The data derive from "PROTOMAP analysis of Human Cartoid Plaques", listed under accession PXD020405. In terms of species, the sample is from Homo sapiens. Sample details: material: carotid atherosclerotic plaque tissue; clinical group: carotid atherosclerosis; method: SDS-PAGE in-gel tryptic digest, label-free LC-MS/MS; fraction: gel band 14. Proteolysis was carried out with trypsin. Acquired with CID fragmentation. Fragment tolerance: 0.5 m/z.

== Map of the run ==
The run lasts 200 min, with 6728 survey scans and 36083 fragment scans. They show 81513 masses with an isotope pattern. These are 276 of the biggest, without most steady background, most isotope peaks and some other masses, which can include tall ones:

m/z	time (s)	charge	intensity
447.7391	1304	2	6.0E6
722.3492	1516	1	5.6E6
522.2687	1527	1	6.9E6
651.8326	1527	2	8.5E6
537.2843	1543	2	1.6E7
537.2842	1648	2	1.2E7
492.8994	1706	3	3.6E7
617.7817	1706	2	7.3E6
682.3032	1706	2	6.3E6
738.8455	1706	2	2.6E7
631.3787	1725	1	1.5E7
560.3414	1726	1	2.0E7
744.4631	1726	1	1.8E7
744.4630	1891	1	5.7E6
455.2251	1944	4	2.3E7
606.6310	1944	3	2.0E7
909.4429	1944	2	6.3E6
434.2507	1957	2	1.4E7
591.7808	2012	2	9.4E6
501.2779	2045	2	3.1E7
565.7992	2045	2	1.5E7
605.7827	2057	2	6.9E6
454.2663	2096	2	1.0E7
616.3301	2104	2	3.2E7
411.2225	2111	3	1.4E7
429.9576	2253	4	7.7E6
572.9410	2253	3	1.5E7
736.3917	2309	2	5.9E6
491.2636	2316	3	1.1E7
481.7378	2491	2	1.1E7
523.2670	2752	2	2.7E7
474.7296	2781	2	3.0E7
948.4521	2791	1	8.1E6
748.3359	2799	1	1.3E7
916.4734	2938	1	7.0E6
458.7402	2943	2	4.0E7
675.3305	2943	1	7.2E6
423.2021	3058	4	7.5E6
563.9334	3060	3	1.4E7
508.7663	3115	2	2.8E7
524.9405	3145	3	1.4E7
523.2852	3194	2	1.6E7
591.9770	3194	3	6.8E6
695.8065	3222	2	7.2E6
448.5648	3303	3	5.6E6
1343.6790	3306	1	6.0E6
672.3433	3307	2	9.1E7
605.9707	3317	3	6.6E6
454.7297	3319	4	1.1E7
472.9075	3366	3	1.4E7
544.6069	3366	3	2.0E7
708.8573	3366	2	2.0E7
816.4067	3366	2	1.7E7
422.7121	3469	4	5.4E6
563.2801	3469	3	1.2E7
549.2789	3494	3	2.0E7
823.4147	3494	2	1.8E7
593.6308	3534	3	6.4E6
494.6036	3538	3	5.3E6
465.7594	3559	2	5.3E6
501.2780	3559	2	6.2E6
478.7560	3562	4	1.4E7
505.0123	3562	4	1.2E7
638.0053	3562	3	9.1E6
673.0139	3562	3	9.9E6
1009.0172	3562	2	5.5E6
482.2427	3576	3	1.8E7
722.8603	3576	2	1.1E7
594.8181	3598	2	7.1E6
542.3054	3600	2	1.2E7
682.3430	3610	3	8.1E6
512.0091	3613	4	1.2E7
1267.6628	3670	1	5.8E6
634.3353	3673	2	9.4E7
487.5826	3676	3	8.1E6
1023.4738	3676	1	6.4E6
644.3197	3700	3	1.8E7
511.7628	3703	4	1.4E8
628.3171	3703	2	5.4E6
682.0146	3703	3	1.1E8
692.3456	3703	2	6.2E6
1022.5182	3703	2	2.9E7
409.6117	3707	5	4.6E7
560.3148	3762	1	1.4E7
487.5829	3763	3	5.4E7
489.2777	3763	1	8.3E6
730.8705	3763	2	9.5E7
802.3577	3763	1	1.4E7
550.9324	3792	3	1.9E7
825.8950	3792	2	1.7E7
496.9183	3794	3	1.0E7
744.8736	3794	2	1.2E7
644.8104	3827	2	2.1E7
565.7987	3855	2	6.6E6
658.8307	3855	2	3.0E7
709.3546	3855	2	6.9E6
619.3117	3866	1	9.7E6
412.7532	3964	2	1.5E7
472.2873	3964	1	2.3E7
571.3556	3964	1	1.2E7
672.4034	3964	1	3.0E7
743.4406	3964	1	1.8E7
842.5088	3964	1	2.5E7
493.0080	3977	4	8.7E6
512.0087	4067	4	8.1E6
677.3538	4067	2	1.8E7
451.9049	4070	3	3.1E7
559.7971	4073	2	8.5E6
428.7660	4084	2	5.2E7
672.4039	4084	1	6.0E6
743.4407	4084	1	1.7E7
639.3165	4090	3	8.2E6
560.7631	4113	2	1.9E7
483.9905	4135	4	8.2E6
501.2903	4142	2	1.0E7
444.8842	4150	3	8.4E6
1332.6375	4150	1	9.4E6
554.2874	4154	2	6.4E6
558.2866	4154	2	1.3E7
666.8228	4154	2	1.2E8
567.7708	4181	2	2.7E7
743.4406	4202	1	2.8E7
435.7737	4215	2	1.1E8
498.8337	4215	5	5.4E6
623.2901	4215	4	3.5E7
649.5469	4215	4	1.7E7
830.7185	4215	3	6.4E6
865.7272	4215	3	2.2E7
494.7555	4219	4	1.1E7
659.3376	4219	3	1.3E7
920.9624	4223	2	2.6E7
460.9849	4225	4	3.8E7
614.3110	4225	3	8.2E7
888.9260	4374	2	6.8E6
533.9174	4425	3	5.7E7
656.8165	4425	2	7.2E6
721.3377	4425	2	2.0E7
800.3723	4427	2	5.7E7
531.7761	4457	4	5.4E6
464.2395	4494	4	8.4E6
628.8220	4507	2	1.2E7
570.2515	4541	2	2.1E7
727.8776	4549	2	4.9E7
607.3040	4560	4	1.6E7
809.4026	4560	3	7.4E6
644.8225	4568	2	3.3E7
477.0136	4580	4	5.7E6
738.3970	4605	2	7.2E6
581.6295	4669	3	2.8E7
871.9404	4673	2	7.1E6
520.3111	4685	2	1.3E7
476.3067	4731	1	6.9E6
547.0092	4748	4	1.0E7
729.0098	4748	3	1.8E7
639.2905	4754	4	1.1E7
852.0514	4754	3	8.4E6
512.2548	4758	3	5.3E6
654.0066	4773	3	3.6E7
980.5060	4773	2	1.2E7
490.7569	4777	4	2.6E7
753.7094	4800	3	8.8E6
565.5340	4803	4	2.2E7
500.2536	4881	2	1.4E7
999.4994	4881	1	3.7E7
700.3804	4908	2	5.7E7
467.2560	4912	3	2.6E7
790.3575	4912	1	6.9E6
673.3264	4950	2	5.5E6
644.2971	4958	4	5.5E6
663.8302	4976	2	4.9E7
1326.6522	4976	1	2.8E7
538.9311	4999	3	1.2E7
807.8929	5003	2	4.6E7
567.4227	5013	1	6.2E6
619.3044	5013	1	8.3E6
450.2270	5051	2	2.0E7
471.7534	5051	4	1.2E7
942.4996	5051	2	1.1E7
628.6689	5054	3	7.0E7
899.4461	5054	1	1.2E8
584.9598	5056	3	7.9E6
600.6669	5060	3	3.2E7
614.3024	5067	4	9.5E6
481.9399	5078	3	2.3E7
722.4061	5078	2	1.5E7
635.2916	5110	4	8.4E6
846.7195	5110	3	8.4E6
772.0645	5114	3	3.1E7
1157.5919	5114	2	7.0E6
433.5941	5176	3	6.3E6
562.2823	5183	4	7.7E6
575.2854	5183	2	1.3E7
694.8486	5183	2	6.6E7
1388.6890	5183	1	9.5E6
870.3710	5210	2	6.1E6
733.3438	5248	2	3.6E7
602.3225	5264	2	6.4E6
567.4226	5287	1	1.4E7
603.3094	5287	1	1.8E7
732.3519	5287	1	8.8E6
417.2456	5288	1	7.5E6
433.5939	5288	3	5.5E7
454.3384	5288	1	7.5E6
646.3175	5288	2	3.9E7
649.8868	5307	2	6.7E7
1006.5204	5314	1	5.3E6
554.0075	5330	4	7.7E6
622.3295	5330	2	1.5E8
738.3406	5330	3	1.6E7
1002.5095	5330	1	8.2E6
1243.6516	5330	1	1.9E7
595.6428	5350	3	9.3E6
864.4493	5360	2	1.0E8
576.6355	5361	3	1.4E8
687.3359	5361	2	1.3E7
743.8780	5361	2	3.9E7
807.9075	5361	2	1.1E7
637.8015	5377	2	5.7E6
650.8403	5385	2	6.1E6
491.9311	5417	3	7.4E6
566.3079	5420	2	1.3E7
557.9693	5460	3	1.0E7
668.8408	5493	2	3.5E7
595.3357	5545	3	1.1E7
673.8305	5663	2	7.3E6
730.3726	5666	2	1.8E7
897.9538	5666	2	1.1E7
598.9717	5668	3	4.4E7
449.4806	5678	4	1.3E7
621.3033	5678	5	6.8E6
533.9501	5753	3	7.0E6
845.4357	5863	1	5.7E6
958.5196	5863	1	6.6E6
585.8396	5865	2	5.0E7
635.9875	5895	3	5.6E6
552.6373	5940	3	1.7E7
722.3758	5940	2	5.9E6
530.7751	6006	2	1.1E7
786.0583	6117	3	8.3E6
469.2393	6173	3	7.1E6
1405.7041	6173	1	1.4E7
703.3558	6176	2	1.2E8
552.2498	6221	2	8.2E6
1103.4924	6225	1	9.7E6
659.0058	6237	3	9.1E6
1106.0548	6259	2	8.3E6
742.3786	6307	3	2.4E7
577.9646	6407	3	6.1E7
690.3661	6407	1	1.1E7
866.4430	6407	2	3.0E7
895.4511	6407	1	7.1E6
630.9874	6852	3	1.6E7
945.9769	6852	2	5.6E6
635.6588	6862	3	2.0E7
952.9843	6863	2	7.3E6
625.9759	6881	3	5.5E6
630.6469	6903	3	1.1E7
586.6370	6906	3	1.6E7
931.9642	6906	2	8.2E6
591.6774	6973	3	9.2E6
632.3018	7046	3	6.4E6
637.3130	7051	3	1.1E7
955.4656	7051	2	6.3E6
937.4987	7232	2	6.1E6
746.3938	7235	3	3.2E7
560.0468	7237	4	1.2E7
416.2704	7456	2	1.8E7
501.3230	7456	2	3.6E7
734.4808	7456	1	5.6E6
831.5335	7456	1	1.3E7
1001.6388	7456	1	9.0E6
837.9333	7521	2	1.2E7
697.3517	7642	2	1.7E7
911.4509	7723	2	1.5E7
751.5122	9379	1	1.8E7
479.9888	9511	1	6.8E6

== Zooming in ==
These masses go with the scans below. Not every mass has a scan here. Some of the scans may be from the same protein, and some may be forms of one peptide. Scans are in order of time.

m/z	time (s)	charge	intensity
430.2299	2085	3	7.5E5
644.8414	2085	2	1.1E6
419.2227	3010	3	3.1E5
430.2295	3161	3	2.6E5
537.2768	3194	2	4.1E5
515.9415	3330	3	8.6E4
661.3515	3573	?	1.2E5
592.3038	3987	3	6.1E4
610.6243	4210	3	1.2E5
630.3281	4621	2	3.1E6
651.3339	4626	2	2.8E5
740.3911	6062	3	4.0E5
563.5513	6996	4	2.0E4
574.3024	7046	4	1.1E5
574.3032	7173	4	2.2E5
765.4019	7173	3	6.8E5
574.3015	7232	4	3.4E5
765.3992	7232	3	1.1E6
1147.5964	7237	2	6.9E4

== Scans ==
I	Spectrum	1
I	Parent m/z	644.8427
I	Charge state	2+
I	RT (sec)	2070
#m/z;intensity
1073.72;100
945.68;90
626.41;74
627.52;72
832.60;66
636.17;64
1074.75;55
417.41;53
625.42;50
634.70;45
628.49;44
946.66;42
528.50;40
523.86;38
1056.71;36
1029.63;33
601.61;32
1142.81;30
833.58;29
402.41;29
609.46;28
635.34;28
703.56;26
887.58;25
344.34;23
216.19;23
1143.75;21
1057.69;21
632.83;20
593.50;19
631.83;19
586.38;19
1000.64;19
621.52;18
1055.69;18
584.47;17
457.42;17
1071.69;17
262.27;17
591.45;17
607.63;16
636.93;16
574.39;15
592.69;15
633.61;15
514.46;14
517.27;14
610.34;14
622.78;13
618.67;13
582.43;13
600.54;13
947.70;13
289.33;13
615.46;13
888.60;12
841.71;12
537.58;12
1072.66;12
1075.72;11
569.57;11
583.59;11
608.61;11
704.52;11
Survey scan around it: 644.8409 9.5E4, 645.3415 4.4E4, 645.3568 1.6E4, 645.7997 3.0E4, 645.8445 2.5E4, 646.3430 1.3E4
Rank 1: SKQLEED[Carbamidomethyl]IAAK (prob. 40%); else SKQLEE[Carbamidomethyl]DIAAK (prob. 35%)
These differ only in where the modification sits.
Explained peaks under the best match: {"289.33": "y3+ +AAK", "402.41": "y4+ +I", "574.39": "y5+ +D[Carbamidomethyl]", "703.56": "y6+ +E", "832.60": "y7+ +E", "945.68": "y8+ +L", "1073.72": "y9+ +Q", "537.58": "y9++", "601.61": "y10++ +K", "216.19": "b2+ +SK", "344.34": "b3+ +Q", "457.42": "b4+ +L", "586.38": "b5+ +E", "887.58": "b7+ +ED[Carbamidomethyl]", "1000.64": "b8+ +I", "1071.69": "b9+ +A", "1142.81": "b10+ +A", "1055.69": "y9-H2O+", "1056.71": "y9-NH3+", "636.17": "prec-H2O++", "704.52": "y6+ M+1", "833.58": "y7+ M+1", "888.60": "b7+ M+1", "946.66": "y8+ M+1", "1057.69": "y9-NH3+ M+1", "1072.66": "b9+ M+1", "1074.75": "y9+ M+1", "1143.75": "b10+ M+1"}

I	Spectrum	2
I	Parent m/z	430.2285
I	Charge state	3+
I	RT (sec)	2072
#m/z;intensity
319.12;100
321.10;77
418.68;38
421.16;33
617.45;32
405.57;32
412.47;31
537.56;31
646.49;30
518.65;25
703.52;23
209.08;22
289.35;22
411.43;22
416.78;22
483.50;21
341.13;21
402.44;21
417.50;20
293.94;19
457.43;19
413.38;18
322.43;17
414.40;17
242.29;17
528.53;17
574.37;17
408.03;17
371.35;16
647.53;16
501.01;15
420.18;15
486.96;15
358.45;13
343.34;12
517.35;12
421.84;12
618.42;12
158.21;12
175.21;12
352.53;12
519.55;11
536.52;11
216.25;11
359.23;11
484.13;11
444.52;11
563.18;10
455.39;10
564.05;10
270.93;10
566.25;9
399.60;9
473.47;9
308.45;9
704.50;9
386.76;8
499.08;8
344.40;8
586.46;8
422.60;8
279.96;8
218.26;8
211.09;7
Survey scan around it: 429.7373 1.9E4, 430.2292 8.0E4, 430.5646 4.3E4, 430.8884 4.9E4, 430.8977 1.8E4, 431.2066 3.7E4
Rank 1: SKQLEE[Carbamidomethyl]DIAAK (prob. 50%); else SKQLEED[Carbamidomethyl]IAAK (prob. 15%); else SKQLE[Carbamidomethyl]EDIAAK (prob. 10%)
These differ only in where the modification sits.
Explained peaks under the best match: {"218.26": "y2+ +AK", "289.35": "y3+ +A", "402.44": "y4+ +I", "517.35": "y5+ +D", "703.52": "y6+ +E[Carbamidomethyl]", "352.53": "y6++", "416.78": "y7++ +E", "473.47": "y8++ +L", "537.56": "y9++ +Q", "216.25": "b2+ +SK", "457.43": "b4+ +QL", "586.46": "b5+ +E", "293.94": "b5++", "386.76": "b6++ +E[Carbamidomethyl]", "444.52": "b7++ +D", "501.01": "b8++ +I", "536.52": "b9++ +A", "704.50": "y6+ M+1"}

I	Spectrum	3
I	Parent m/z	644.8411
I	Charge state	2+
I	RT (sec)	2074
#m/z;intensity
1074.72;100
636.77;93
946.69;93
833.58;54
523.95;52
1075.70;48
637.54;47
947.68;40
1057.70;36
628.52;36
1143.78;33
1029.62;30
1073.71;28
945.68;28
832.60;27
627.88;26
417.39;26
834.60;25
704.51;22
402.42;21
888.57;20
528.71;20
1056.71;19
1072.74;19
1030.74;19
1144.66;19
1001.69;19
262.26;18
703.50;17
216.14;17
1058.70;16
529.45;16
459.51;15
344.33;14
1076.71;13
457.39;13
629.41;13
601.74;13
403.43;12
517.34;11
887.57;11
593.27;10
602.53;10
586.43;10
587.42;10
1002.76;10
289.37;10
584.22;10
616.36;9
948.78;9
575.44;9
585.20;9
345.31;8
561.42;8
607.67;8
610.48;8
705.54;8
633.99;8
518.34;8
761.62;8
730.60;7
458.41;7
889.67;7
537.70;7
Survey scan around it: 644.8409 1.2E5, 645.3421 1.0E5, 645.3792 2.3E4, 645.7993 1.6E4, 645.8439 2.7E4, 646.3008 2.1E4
Rank 1: SKQLEE[Carbamidomethyl]DIAAK (prob. 65%); else SKQLEED[Carbamidomethyl]IAAK (prob. 10%)
These differ only in where the modification sits.
Explained peaks under the best match: {"289.37": "y3+ +AAK", "402.42": "y4+ +I", "517.34": "y5+ +D", "703.50": "y6+ +E[Carbamidomethyl]", "832.60": "y7+ +E", "945.68": "y8+ +L", "1073.71": "y9+ +Q", "537.70": "y9++", "601.74": "y10++ +K", "216.14": "b2+ +SK", "344.33": "b3+ +Q", "457.39": "b4+ +L", "586.43": "b5+ +E", "887.57": "b7+ +E[Carbamidomethyl]D", "1056.71": "y9-NH3+"}

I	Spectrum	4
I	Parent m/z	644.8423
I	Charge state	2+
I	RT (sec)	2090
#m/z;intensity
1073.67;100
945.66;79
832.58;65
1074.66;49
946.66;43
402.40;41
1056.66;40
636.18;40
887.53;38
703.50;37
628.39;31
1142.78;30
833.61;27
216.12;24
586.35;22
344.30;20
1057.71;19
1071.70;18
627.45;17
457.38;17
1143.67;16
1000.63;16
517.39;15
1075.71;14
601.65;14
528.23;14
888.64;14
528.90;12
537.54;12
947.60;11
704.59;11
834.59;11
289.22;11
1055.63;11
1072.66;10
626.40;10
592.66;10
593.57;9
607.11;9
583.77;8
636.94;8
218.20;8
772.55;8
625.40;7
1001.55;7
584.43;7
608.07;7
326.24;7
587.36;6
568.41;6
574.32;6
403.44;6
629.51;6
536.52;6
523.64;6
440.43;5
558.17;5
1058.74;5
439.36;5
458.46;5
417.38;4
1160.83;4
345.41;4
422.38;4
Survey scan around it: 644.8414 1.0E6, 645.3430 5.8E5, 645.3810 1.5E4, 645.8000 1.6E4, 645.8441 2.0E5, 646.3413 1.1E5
Rank 1: SKQLEE[Carbamidomethyl]DIAAK (prob. 60%); else SKQLEED[Carbamidomethyl]IAAK (prob. 10%)
These differ only in where the modification sits.
Explained peaks under the best match: {"218.20": "y2+ +AK", "289.22": "y3+ +A", "402.40": "y4+ +I", "517.39": "y5+ +D", "703.50": "y6+ +E[Carbamidomethyl]", "832.58": "y7+ +E", "945.66": "y8+ +L", "1073.67": "y9+ +Q", "537.54": "y9++", "601.65": "y10++ +K", "216.12": "b2+ +SK", "344.30": "b3+ +Q", "457.38": "b4+ +L", "586.35": "b5+ +E", "772.55": "b6+ +E[Carbamidomethyl]", "887.53": "b7+ +D", "1000.63": "b8+ +I", "1071.70": "b9+ +A", "536.52": "b9++", "1142.78": "b10+ +A", "1055.63": "y9-H2O+", "1056.66": "y9-NH3+", "326.24": "b3-H2O+", "439.36": "b4-H2O+", "440.43": "b4-NH3+", "568.41": "b5-H2O+", "636.18": "prec-H2O++", "403.44": "y4+ M+1", "458.46": "b4+ M+1", "587.36": "b5+ M+1", "704.59": "y6+ M+1", "833.61": "y7+ M+1", "888.64": "b7+ M+1", "946.66": "y8+ M+1", "1001.55": "b8+ M+1", "1057.71": "y9-NH3+ M+1", "1072.66": "b9+ M+1", "1074.66": "y9+ M+1", "1143.67": "b10+ M+1"}

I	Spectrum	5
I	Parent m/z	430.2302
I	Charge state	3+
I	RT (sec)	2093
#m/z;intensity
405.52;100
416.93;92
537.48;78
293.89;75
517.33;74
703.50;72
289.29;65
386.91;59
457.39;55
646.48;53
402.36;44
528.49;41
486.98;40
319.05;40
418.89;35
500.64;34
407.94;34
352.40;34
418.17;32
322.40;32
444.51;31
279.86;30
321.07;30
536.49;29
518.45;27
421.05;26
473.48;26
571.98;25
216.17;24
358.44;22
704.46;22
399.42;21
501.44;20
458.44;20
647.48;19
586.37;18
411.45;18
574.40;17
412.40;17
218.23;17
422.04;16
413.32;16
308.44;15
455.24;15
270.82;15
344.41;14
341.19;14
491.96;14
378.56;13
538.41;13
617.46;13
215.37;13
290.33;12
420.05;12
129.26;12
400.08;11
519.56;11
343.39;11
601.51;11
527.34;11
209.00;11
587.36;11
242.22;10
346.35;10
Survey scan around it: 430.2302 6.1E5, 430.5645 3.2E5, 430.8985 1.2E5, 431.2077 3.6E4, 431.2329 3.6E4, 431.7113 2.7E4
Rank 1: SKQLEE[Carbamidomethyl]DIAAK (prob. 50%); else SKQLEED[Carbamidomethyl]IAAK (prob. 15%); else SKQLE[Carbamidomethyl]EDIAAK (prob. 5%)
These differ only in where the modification sits.
Explained peaks under the best match: {"218.23": "y2+ +AK", "289.29": "y3+ +A", "402.36": "y4+ +I", "517.33": "y5+ +D", "703.50": "y6+ +E[Carbamidomethyl]", "352.40": "y6++", "416.93": "y7++ +E", "473.48": "y8++ +L", "537.48": "y9++ +Q", "601.51": "y10++ +K", "216.17": "b2+ +SK", "457.39": "b4+ +QL", "586.37": "b5+ +E", "293.89": "b5++", "386.91": "b6++ +E[Carbamidomethyl]", "444.51": "b7++ +D", "536.49": "b9++ +IA", "571.98": "b10++ +A", "491.96": "b8-H2O++", "458.44": "b4+ M+1", "518.45": "y5+ M+1", "704.46": "y6+ M+1"}

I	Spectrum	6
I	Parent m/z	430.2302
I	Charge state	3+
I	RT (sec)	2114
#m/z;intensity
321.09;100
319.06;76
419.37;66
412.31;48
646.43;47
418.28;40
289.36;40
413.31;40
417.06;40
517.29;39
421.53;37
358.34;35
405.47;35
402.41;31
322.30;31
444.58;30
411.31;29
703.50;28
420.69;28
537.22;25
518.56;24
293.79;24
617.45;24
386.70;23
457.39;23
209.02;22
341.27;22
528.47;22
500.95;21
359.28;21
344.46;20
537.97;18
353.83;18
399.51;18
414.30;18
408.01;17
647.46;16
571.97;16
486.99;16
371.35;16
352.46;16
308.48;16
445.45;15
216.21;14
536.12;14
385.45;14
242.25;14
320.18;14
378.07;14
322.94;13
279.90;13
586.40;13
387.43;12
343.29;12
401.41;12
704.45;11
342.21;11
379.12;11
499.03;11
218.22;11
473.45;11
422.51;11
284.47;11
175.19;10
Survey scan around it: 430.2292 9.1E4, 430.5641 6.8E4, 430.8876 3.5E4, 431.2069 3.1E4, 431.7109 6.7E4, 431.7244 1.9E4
Rank 1: unknown

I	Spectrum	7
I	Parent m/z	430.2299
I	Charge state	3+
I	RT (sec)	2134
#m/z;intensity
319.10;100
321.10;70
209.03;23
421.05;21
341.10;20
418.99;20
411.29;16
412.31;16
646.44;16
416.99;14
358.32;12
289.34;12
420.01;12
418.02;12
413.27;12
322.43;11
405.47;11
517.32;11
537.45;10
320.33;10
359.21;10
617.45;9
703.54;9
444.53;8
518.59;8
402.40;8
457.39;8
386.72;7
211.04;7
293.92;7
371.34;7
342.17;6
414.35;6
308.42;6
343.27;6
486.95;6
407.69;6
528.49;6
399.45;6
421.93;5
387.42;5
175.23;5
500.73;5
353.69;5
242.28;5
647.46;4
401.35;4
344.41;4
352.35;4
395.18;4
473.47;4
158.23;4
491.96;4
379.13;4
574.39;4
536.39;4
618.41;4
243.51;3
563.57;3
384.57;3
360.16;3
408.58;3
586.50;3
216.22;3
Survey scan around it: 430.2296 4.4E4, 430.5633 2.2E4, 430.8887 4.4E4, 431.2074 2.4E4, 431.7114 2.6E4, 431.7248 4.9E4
Rank 1: SKQLEE[Carbamidomethyl]DIAAK (prob. 35%); else SKQLE[Carbamidomethyl]EDIAAK (prob. 20%); else SKQLEED[Carbamidomethyl]IAAK (prob. 15%)
These differ only in where the modification sits.
Explained peaks under the best match: {"289.34": "y3+ +AAK", "402.40": "y4+ +I", "517.32": "y5+ +D", "703.54": "y6+ +E[Carbamidomethyl]", "352.35": "y6++", "416.99": "y7++ +E", "473.47": "y8++ +L", "537.45": "y9++ +Q", "216.22": "b2+ +SK", "457.39": "b4+ +QL", "586.50": "b5+ +E", "444.53": "b7++ +E[Carbamidomethyl]D"}

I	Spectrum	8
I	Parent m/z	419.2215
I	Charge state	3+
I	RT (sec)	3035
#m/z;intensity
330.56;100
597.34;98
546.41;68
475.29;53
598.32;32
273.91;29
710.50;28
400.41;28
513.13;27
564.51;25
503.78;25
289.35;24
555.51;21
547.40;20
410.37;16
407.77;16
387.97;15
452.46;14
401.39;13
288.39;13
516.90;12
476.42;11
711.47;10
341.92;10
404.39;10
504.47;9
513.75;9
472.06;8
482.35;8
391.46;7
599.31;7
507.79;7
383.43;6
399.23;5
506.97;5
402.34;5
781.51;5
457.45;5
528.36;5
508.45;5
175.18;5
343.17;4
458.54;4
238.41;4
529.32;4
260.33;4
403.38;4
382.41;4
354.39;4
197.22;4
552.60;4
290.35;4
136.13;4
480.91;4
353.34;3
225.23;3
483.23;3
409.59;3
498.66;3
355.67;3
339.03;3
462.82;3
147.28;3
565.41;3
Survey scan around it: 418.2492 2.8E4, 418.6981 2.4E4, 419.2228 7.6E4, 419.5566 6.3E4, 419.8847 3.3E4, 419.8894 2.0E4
Rank 1: QLEED[Dehydrated]IAAKEK (prob. 40%); else QLE[Dehydrated]EDIAAKEK (prob. 30%); else QLEE[Dehydrated]DIAAKEK (prob. 15%)
These differ only in where the modification sits.
Explained peaks under the best match: {"147.28": "y1+ +K", "404.39": "y3+ +KE", "475.29": "y4+ +A", "546.41": "y5+ +A", "273.91": "y5++", "330.56": "y6++ +I", "507.79": "y9++ +EED[Dehydrated]", "564.51": "y10++ +L", "597.34": "b5+", "710.50": "b6+ +I", "781.51": "b7+ +A", "225.23": "b2-NH3+", "353.34": "b3-H2O+", "555.51": "b10++ or y10-H2O++", "476.42": "y4+ M+1", "547.40": "y5+ M+1", "598.32": "b5+ M+1", "711.47": "b6+ M+1"}

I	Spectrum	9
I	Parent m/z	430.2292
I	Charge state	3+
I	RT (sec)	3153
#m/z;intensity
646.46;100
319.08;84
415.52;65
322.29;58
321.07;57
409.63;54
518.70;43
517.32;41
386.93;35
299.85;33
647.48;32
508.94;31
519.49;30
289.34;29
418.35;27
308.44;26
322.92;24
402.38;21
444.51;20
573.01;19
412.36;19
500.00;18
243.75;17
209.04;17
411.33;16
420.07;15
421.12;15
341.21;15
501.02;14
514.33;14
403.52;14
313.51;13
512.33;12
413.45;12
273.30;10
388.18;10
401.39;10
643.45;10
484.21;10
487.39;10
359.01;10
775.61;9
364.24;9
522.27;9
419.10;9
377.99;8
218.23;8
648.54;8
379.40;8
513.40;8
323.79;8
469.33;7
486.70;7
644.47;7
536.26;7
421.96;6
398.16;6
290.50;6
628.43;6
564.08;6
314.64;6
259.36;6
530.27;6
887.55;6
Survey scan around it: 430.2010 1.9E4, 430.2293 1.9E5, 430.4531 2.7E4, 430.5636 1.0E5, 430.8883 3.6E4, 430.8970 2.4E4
Rank 1: SK[Carbamidomethyl]QLEEDIAAK (prob. 45%); else [Carbamidomethyl]-SKQLEEDIAAK (prob. 30%)
These differ only in where the modification sits.
Explained peaks under the best match: {"218.23": "y2+ +AK", "289.34": "y3+ +A", "402.38": "y4+ +I", "517.32": "y5+ +D", "259.36": "y5++", "646.46": "y6+ +E", "775.61": "y7+ +E", "508.94": "y9++ +QL", "273.30": "b2+ +SK[Carbamidomethyl]", "401.39": "b3+ +Q", "514.33": "b4+ +L", "643.45": "b5+ +E", "322.29": "b5++", "386.93": "b6++ +E", "887.55": "b7+ +D", "444.51": "b7++", "536.26": "b9++ +IA", "628.43": "y6-H2O+", "379.40": "y7-H2O++", "377.99": "b6-H2O++", "647.48": "y6+ M+1"}

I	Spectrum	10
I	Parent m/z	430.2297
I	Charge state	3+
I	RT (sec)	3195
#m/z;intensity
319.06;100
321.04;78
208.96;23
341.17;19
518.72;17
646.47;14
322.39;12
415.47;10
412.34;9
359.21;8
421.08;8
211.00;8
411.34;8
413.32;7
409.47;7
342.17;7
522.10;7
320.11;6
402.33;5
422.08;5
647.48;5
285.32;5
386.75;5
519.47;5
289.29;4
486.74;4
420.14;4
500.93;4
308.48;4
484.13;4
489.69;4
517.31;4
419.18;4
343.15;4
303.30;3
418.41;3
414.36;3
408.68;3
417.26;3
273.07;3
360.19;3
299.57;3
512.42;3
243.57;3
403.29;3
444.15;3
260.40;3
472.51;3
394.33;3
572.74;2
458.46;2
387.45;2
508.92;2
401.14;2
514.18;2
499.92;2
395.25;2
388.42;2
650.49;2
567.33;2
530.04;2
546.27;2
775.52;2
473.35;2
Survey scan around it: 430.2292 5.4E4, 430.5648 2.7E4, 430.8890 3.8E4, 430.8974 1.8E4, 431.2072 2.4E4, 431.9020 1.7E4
Rank 1: [Carbamidomethyl]-SKQLEEDIAAK (prob. 30%); else SK[Carbamidomethyl]QLEEDIAAK (prob. 5%)
These differ only in where the modification sits.
Explained peaks under the best match: {"289.29": "y3+ +AAK", "402.33": "y4+ +I", "517.31": "y5+ +D", "646.47": "y6+ +E", "775.52": "y7+ +E", "322.39": "b5++", "647.48": "y6+ M+1"}

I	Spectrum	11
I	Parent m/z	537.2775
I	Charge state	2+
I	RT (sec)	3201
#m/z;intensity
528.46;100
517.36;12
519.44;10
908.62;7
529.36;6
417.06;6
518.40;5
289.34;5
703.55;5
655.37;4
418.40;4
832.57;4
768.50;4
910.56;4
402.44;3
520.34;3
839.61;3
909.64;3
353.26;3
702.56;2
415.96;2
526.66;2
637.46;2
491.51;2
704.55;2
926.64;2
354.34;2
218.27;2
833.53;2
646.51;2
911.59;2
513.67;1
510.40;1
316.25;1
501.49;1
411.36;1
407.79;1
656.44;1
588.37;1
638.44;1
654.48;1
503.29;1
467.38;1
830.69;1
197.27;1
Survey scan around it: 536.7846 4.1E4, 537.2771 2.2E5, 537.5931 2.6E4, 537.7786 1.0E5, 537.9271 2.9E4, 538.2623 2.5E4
Rank 1: QLEE[Carbamidomethyl]DIAAK (prob. 65%); else QLE[Carbamidomethyl]EDIAAK (prob. 10%)
These differ only in where the modification sits.
Explained peaks under the best match: {"289.34": "y3+ +AAK", "402.44": "y4+ +I", "517.36": "y5+ +D", "703.55": "y6+ +E[Carbamidomethyl]", "832.57": "y7+ +E", "417.06": "y7++", "353.26": "b3-H2O+", "655.37": "b5-NH3+", "768.50": "b6-NH3+", "839.61": "b7-NH3+", "910.56": "b8-NH3+", "528.46": "prec-H2O++", "518.40": "y5+ M+1", "656.44": "b5-NH3+ M+1", "704.55": "y6+ M+1", "833.53": "y7+ M+1", "911.59": "b8-NH3+ M+1"}

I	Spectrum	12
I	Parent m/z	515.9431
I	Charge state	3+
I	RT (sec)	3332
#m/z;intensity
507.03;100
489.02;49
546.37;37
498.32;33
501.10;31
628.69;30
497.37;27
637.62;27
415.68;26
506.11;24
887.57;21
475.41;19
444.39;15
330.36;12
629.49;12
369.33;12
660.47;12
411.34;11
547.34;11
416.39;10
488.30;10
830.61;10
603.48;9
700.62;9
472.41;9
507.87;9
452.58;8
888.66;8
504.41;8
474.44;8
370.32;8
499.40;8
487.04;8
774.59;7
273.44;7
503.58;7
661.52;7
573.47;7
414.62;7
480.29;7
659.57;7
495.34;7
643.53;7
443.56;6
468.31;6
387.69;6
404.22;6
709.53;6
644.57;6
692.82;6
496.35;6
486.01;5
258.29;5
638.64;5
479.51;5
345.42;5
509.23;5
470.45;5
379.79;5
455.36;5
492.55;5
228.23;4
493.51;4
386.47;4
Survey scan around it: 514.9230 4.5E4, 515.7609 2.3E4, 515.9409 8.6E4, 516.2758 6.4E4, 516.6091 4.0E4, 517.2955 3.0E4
Rank 1: [Carbamidomethyl]-SKQLEEDIAAKEK (prob. 50%); else SK[Carbamidomethyl]QLEEDIAAKEK (prob. 20%)
These differ only in where the modification sits.
Explained peaks under the best match: {"404.22": "y3+ +KEK", "475.41": "y4+ +A", "546.37": "y5+ +A", "659.57": "y6+ +I", "330.36": "y6++", "774.59": "y7+ +D", "452.58": "y8++ +E", "573.47": "y10++ +LE", "637.62": "y11++ +Q", "643.53": "b5+", "887.57": "b7+ +ED", "444.39": "b7++", "501.10": "b8++ +I", "700.62": "b12++", "497.37": "b4-NH3+", "547.34": "y5+ M+1", "888.66": "b7+ M+1"}

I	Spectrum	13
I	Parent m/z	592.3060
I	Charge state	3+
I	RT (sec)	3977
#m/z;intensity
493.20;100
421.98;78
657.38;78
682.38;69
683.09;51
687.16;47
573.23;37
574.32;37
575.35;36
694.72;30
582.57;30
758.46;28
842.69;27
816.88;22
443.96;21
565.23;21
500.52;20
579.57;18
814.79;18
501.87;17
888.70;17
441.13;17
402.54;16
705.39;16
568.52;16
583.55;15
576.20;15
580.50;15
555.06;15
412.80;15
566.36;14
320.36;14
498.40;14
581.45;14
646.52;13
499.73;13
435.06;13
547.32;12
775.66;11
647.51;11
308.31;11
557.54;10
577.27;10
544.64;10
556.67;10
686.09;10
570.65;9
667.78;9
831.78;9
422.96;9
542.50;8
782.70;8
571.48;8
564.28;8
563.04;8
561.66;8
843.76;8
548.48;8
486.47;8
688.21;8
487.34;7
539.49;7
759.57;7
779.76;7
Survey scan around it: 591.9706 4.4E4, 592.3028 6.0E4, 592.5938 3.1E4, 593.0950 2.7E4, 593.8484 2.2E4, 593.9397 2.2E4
Rank 1: AAEDRSKQLEEDIAAK at M+1 (prob. 80%); else AAEDRSKQ[Deamidated]LEEDIAAK (prob. 15%)
Either deamidation, or the instrument picked a heavier isotope.
Explained peaks under the best match: {"402.54": "y4+", "646.52": "y6+ +ED", "775.66": "y7+ +E", "888.70": "y8+ +L", "573.23": "y10++ +KQ", "694.72": "y12++ +RS", "816.88": "y14++ +ED", "758.46": "b7+", "443.96": "b8++ +Q", "565.23": "b10++ +LE", "687.16": "b12++ +ED", "814.79": "b15++ +IAA", "759.57": "b7+ M+1"}

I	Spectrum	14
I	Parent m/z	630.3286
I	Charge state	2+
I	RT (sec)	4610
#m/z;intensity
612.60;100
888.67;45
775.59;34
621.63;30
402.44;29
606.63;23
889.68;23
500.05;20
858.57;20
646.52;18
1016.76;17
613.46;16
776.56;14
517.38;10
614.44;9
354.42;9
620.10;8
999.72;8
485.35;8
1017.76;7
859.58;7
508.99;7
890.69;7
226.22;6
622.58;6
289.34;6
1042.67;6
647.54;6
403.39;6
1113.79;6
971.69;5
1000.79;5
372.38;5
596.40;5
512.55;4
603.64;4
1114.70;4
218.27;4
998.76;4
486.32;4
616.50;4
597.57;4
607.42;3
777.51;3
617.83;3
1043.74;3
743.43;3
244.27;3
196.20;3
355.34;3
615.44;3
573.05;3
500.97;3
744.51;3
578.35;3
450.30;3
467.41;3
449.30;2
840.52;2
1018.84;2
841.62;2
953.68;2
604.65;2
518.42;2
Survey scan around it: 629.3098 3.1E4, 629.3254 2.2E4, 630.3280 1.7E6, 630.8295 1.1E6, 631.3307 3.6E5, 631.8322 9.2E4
Rank 1: [Formyl]-SKQLEEDIAAK (prob. 55%); else S[Formyl]KQLEEDIAAK (prob. 25%); else SK[Formyl]QLEEDIAAK (prob. 5%)
These differ only in where the modification sits.
Explained peaks under the best match: {"218.27": "y2+ +AK", "289.34": "y3+ +A", "402.44": "y4+ +I", "517.38": "y5+ +D", "646.52": "y6+ +E", "775.59": "y7+ +E", "888.67": "y8+ +L", "1016.76": "y9+ +Q", "508.99": "y9++", "573.05": "y10++ +K", "244.27": "b2+ +[Formyl]-SK", "372.38": "b3+ +Q", "485.35": "b4+ +L", "743.43": "b6+ +EE", "858.57": "b7+ +D", "971.69": "b8+ +I", "1042.67": "b9+ +A", "1113.79": "b10+ +A", "998.76": "y9-H2O+", "999.72": "y9-NH3+", "500.05": "y9-H2O++", "226.22": "b2-H2O+", "354.42": "b3-H2O+", "467.41": "b4-H2O+", "596.40": "b5-H2O+", "840.52": "b7-H2O+", "953.68": "b8-H2O+", "621.63": "prec-H2O++", "403.39": "y4+ M+1", "518.42": "y5+ M+1", "647.54": "y6+ M+1", "776.56": "y7+ M+1", "859.58": "b7+ M+1", "889.68": "y8+ M+1", "1000.79": "y9-NH3+ M+1", "1017.76": "y9+ M+1", "1043.74": "b9+ M+1", "1114.70": "b10+ M+1"}

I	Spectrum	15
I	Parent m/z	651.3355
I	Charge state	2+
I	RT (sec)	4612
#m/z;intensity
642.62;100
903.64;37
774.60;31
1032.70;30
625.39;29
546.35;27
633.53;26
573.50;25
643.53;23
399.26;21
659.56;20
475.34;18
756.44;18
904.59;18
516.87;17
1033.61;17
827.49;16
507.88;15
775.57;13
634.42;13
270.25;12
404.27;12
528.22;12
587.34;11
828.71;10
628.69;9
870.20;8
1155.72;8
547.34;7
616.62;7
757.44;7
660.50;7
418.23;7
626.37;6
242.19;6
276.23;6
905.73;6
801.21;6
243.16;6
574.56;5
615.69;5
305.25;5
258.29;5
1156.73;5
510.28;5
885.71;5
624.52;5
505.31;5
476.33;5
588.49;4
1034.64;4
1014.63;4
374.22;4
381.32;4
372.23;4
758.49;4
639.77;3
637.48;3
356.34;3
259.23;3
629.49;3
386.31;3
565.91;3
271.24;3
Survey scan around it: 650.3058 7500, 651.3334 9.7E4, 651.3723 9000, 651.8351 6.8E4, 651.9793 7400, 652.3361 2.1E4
Rank 1: [Formyl]-QLEEDIAAKEK (prob. 90%)
Explained peaks: {"276.23": "y2+ +EK", "404.27": "y3+ +K", "475.34": "y4+ +A", "546.35": "y5+ +A", "659.56": "y6+ +I", "774.60": "y7+ +D", "903.64": "y8+ +E", "1032.70": "y9+ +E", "516.87": "y9++", "573.50": "y10++ +L", "270.25": "b2+ +[Formyl]-QL", "399.26": "b3+ +E", "528.22": "b4+ +E", "756.44": "b6+ +DI", "827.49": "b7+ +A", "1155.72": "b10+ +AKE", "258.29": "y2-H2O+", "386.31": "y3-H2O+", "885.71": "y8-H2O+", "1014.63": "y9-H2O+", "507.88": "y9-H2O++", "381.32": "b3-H2O+", "510.28": "b4-H2O+", "625.39": "b5-H2O+", "242.19": "a2+", "642.62": "prec-H2O++", "476.33": "y4+ M+1", "547.34": "y5+ M+1", "660.50": "y6+ M+1", "775.57": "y7+ M+1", "904.59": "y8+ M+1", "1033.61": "y9+ M+1", "1156.73": "b10+ M+1"}

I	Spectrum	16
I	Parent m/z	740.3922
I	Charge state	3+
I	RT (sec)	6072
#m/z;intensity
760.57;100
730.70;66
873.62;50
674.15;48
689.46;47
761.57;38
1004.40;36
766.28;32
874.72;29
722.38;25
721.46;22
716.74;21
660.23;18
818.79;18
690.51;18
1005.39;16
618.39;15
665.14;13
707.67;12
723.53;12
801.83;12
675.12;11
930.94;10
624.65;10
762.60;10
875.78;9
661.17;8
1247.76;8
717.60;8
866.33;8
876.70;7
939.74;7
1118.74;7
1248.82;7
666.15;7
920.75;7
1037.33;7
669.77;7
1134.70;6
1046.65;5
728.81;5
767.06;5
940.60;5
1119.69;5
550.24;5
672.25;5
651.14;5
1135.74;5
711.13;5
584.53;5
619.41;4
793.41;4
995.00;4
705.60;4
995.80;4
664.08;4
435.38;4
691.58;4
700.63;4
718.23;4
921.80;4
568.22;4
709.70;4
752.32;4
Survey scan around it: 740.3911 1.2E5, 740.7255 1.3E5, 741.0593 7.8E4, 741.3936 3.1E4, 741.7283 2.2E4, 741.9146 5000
Rank 1: VLEELHKAED[Dehydrated]SLLAAEEAAAK (prob. 40%); else VLEELHKAE[Dehydrated]DSLLAAEEAAAK (prob. 25%); else VLEELHKAEDS[Dehydrated]LLAAEEAAAK (prob. 20%)
These differ only in where the modification sits.
Explained peaks under the best match: {"618.39": "y6+", "689.46": "y7+ +A", "760.57": "y8+ +A", "873.62": "y9+ +L", "818.79": "y16++", "939.74": "y18++ +EL", "1004.40": "y19++ +E", "707.67": "y20+++ +L", "584.53": "b5+", "721.46": "b6+ +H", "920.75": "b8+ +KA", "674.15": "b12++", "730.70": "b13++ +L", "766.28": "b14++ +A", "801.83": "b15++ +A", "1037.33": "b20++", "665.14": "b12-H2O++", "619.41": "y6+ M+1", "690.51": "y7+ M+1", "761.57": "y8+ M+1", "874.72": "y9+ M+1", "921.80": "b8+ M+1"}

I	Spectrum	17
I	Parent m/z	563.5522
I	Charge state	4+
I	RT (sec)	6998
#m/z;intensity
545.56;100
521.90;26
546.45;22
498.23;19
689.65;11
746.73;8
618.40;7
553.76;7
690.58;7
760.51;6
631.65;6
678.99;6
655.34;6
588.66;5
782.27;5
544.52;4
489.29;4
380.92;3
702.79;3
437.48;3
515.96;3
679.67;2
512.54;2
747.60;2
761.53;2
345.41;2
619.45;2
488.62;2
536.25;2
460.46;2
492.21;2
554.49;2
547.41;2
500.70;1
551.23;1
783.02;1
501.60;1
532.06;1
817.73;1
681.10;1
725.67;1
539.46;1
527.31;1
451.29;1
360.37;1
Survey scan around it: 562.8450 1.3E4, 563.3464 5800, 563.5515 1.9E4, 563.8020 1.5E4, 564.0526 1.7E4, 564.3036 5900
Rank 1: VLEELHKAE[Methyl]DSLLAAEEAAAK (prob. 25%); else VLE[Methyl]ELHKAEDSLLAAEEAAAK (prob. 20%); else VLEE[Methyl]LHKAEDSLLAAEEAAAK (prob. 20%); else VLEELHKAED[Methyl]SLLAAEEAAAK (prob. 15%)
These differ only in where the modification sits.
Explained peaks under the best match: {"489.29": "y5+", "618.40": "y6+ +E", "689.65": "y7+ +A", "760.51": "y8+ +A", "380.92": "y8++", "437.48": "y9++ +L", "746.73": "b13++", "498.23": "b13+++", "782.27": "b14++ +A", "521.90": "b14+++", "545.56": "b15+++ +A", "619.45": "y6+ M+1", "761.53": "y8+ M+1"}

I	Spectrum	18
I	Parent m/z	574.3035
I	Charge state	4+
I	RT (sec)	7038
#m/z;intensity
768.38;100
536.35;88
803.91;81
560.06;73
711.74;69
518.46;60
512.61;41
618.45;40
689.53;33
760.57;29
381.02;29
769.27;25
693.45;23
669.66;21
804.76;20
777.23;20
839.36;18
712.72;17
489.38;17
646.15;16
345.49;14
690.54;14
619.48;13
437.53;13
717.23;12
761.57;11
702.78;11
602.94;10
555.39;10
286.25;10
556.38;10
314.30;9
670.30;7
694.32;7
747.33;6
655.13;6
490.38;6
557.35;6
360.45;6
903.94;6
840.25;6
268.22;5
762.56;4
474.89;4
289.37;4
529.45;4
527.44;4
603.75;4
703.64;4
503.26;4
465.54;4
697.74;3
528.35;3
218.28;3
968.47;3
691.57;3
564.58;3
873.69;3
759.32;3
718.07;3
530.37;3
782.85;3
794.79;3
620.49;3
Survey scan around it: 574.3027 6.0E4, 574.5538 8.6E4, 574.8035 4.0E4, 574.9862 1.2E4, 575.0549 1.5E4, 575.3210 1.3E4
Rank 1: [Carbamidomethyl]-VLEELHKAEDSLLAAEEAAAK (prob. 20%); else VLE[Carbamidomethyl]ELHKAEDSLLAAEEAAAK (prob. 20%); else VLEE[Carbamidomethyl]LHKAEDSLLAAEEAAAK (prob. 20%); else VLEELHKAED[Carbamidomethyl]SLLAAEEAAAK (prob. 5%)
These differ only in where the modification sits.
Explained peaks under the best match: {"218.28": "y2+ +AK", "289.37": "y3+ +A", "360.45": "y4+ +A", "489.38": "y5+ +E", "618.45": "y6+ +E", "689.53": "y7+ +A", "345.49": "y7++", "760.57": "y8+ +A", "873.69": "y9+ +L", "437.53": "y9++", "655.13": "b11++", "711.74": "b12++ +L", "768.38": "b13++ +L", "512.61": "b13+++", "803.91": "b14++ +A", "536.35": "b14+++", "839.36": "b15++ +A", "560.06": "b15+++", "669.66": "b18+++ +EEA", "693.45": "b19+++ +A", "702.78": "b12-H2O++", "381.02": "y8++ or b6-H2O++", "646.15": "b11-H2O++ or b17+++", "490.38": "y5+ M+1", "619.48": "y6+ M+1", "690.54": "y7+ M+1", "761.57": "y8+ M+1"}

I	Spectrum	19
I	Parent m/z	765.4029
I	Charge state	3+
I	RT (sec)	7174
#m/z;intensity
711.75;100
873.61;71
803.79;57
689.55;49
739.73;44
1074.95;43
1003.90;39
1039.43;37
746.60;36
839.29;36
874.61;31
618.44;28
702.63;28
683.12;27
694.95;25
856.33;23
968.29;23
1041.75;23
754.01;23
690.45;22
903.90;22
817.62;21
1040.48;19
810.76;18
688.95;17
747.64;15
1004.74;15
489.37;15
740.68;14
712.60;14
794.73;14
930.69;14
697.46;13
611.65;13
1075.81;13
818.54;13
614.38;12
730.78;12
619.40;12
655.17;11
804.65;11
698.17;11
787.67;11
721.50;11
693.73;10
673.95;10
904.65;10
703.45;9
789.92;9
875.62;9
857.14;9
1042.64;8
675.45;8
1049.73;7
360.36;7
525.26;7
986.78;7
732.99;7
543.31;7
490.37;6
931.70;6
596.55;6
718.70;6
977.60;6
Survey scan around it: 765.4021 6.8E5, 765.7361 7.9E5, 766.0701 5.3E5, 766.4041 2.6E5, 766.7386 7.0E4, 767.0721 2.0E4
Rank 1: none found

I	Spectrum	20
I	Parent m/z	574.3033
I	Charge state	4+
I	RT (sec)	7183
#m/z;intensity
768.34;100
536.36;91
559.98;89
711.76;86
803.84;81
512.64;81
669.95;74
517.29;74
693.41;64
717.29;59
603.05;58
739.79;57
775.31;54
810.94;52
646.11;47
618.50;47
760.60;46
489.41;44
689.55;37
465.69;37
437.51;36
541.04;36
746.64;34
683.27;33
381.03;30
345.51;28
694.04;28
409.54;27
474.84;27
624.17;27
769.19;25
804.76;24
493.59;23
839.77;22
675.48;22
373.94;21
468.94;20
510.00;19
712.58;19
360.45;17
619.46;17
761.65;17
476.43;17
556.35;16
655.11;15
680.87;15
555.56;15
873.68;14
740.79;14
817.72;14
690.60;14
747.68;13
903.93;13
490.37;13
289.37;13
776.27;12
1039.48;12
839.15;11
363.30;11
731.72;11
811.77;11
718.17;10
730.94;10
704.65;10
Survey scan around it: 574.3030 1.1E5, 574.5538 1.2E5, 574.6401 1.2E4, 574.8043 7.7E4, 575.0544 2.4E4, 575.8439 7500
Rank 1: VLE[Carbamidomethyl]ELHKAEDSLLAAEEAAAK (prob. 10%); else VLEE[Carbamidomethyl]LHKAEDSLLAAEEAAAK (prob. 10%); else VLEELHKAED[Carbamidomethyl]SLLAAEEAAAK (prob. 5%); else VLEELHKAE[Carbamidomethyl]DSLLAAEEAAAK (prob. 5%)
These differ only in where the modification sits.
Explained peaks under the best match: {"289.37": "y3+ +AAK", "360.45": "y4+ +A", "489.41": "y5+ +E", "618.50": "y6+ +E", "689.55": "y7+ +A", "345.51": "y7++", "760.60": "y8+ +A", "873.68": "y9+ +L", "655.11": "b11++", "711.76": "b12++ +L", "768.34": "b13++ +L", "512.64": "b13+++", "803.84": "b14++ +A", "536.36": "b14+++", "839.15": "b15++ +A", "559.98": "b15+++", "903.93": "b16++ +E", "1039.48": "b19++ +EAA", "693.41": "b19+++", "646.11": "b17+++ or b11-H2O++", "490.37": "y5+ M+1", "619.46": "y6+ M+1", "690.60": "y7+ M+1", "761.65": "y8+ M+1"}

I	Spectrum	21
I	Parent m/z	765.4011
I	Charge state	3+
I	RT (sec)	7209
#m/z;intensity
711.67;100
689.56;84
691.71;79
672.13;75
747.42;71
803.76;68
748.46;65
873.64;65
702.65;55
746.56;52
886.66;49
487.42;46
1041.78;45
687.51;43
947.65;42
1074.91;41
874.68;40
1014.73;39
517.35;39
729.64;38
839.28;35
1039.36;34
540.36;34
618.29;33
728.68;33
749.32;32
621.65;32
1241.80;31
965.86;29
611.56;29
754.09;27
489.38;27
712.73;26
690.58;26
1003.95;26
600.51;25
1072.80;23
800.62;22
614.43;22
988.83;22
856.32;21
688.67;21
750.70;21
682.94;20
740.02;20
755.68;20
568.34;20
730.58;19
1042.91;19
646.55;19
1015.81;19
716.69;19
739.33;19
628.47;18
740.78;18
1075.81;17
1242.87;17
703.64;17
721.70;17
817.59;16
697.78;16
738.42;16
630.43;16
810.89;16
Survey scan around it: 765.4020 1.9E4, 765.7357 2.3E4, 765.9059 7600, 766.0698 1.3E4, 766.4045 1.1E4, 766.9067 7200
Rank 1: no reliable match

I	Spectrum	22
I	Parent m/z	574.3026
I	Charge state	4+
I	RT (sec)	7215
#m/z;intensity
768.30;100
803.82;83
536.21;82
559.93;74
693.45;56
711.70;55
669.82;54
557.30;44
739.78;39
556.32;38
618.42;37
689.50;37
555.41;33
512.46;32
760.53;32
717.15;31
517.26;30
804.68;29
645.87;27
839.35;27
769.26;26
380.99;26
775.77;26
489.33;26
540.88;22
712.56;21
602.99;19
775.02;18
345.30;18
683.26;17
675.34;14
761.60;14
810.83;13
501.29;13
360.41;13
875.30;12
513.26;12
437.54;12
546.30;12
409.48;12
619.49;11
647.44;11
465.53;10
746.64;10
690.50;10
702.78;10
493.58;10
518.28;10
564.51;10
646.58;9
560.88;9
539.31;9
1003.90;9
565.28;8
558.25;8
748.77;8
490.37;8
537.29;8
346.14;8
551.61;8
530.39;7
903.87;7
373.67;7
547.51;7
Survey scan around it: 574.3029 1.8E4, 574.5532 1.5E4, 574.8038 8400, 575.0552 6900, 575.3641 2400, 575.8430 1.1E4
Rank 1: VLEELHKAED[Carbamidomethyl]SLLAAEEAAAK (prob. 15%); else VLE[Carbamidomethyl]ELHKAEDSLLAAEEAAAK (prob. 15%); else VLEE[Carbamidomethyl]LHKAEDSLLAAEEAAAK (prob. 15%); else VLEELH[Carbamidomethyl]KAEDSLLAAEEAAAK (prob. 15%)
These differ only in where the modification sits.
Explained peaks under the best match: {"360.41": "y4+", "489.33": "y5+ +E", "618.42": "y6+ +E", "689.50": "y7+ +A", "345.30": "y7++", "760.53": "y8+ +A", "380.99": "y8++", "711.70": "b12++", "768.30": "b13++ +L", "512.46": "b13+++", "803.82": "b14++ +A", "536.21": "b14+++", "839.35": "b15++ +A", "559.93": "b15+++", "1003.90": "b18++ +EEA", "669.82": "b18+++", "717.15": "b20+++ +AA", "490.37": "y5+ M+1", "619.49": "y6+ M+1", "690.50": "y7+ M+1", "761.60": "y8+ M+1"}

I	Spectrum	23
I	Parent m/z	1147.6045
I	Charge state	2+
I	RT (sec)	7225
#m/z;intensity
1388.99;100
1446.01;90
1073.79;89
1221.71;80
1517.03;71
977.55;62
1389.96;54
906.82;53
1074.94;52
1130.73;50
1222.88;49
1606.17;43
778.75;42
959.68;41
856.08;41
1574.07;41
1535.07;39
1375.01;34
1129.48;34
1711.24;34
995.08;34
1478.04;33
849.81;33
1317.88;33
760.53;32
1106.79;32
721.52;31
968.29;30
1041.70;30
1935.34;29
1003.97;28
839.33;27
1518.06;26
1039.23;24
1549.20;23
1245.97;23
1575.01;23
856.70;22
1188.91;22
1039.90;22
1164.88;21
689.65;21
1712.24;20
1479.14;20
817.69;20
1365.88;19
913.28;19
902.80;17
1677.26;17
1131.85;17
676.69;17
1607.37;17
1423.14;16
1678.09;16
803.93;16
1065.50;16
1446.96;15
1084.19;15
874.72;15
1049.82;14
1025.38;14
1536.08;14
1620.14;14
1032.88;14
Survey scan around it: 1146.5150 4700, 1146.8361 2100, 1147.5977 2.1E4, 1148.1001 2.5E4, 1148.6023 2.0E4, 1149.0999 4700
Rank 1: unknown

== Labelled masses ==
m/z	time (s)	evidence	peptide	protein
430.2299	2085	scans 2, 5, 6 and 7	SKQLEE[Carbamidomethyl]DIAAK (uncertain)	TPM1, if the peptide is right
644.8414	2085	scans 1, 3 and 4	SKQLEE[Carbamidomethyl]DIAAK (uncertain)	TPM1, if the peptide is right
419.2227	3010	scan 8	QLEED[Dehydrated]IAAKEK (site uncertain)	TPM1
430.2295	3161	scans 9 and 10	SK[Carbamidomethyl]QLEEDIAAK (only a guess)	TPM1, if the peptide is right
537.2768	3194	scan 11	QLEE[Carbamidomethyl]DIAAK (uncertain)	TPM1, if the peptide is right
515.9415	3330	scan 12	[Carbamidomethyl]-SKQLEEDIAAKEK (only a guess)	TPM1, if the peptide is right
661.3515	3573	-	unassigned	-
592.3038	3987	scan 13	AAEDRSKQLEEDIAAK at M+1 (uncertain)	TPM1
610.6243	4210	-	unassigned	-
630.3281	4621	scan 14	[Formyl]-SKQLEEDIAAK (site uncertain)	TPM1
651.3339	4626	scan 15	[Formyl]-QLEEDIAAKEK	TPM1
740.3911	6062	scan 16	VLEELHKAED[Dehydrated]SLLAAEEAAAK (site uncertain)	TPM1
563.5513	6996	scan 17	VLEELHKAE[Methyl]DSLLAAEEAAAK (only a guess)	TPM1, if the peptide is right
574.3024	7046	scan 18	[Carbamidomethyl]-VLEELHKAEDSLLAAEEAAAK (only a guess)	TPM1, if the peptide is right
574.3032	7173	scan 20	VLE[Carbamidomethyl]ELHKAEDSLLAAEEAAAK (only a guess)	TPM1, if the peptide is right
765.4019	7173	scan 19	unassigned	-
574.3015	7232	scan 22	VLEELHKAED[Carbamidomethyl]SLLAAEEAAAK (only a guess)	TPM1, if the peptide is right
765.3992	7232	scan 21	unassigned	-
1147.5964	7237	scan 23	unassigned	-

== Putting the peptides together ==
- Scans 8, 13, 14, 15 and 16: 4 peptides of Isoform 6 of Tropomyosin alpha-1 chain (TPM1, P09493-6). These scans cover residues 31-48 and 60-80 of its 284 residues. Scans 1, 2, 3, 4, 5, 7, 9, 10, 11, 12, 17, 18, 20 and 22 may belong here too.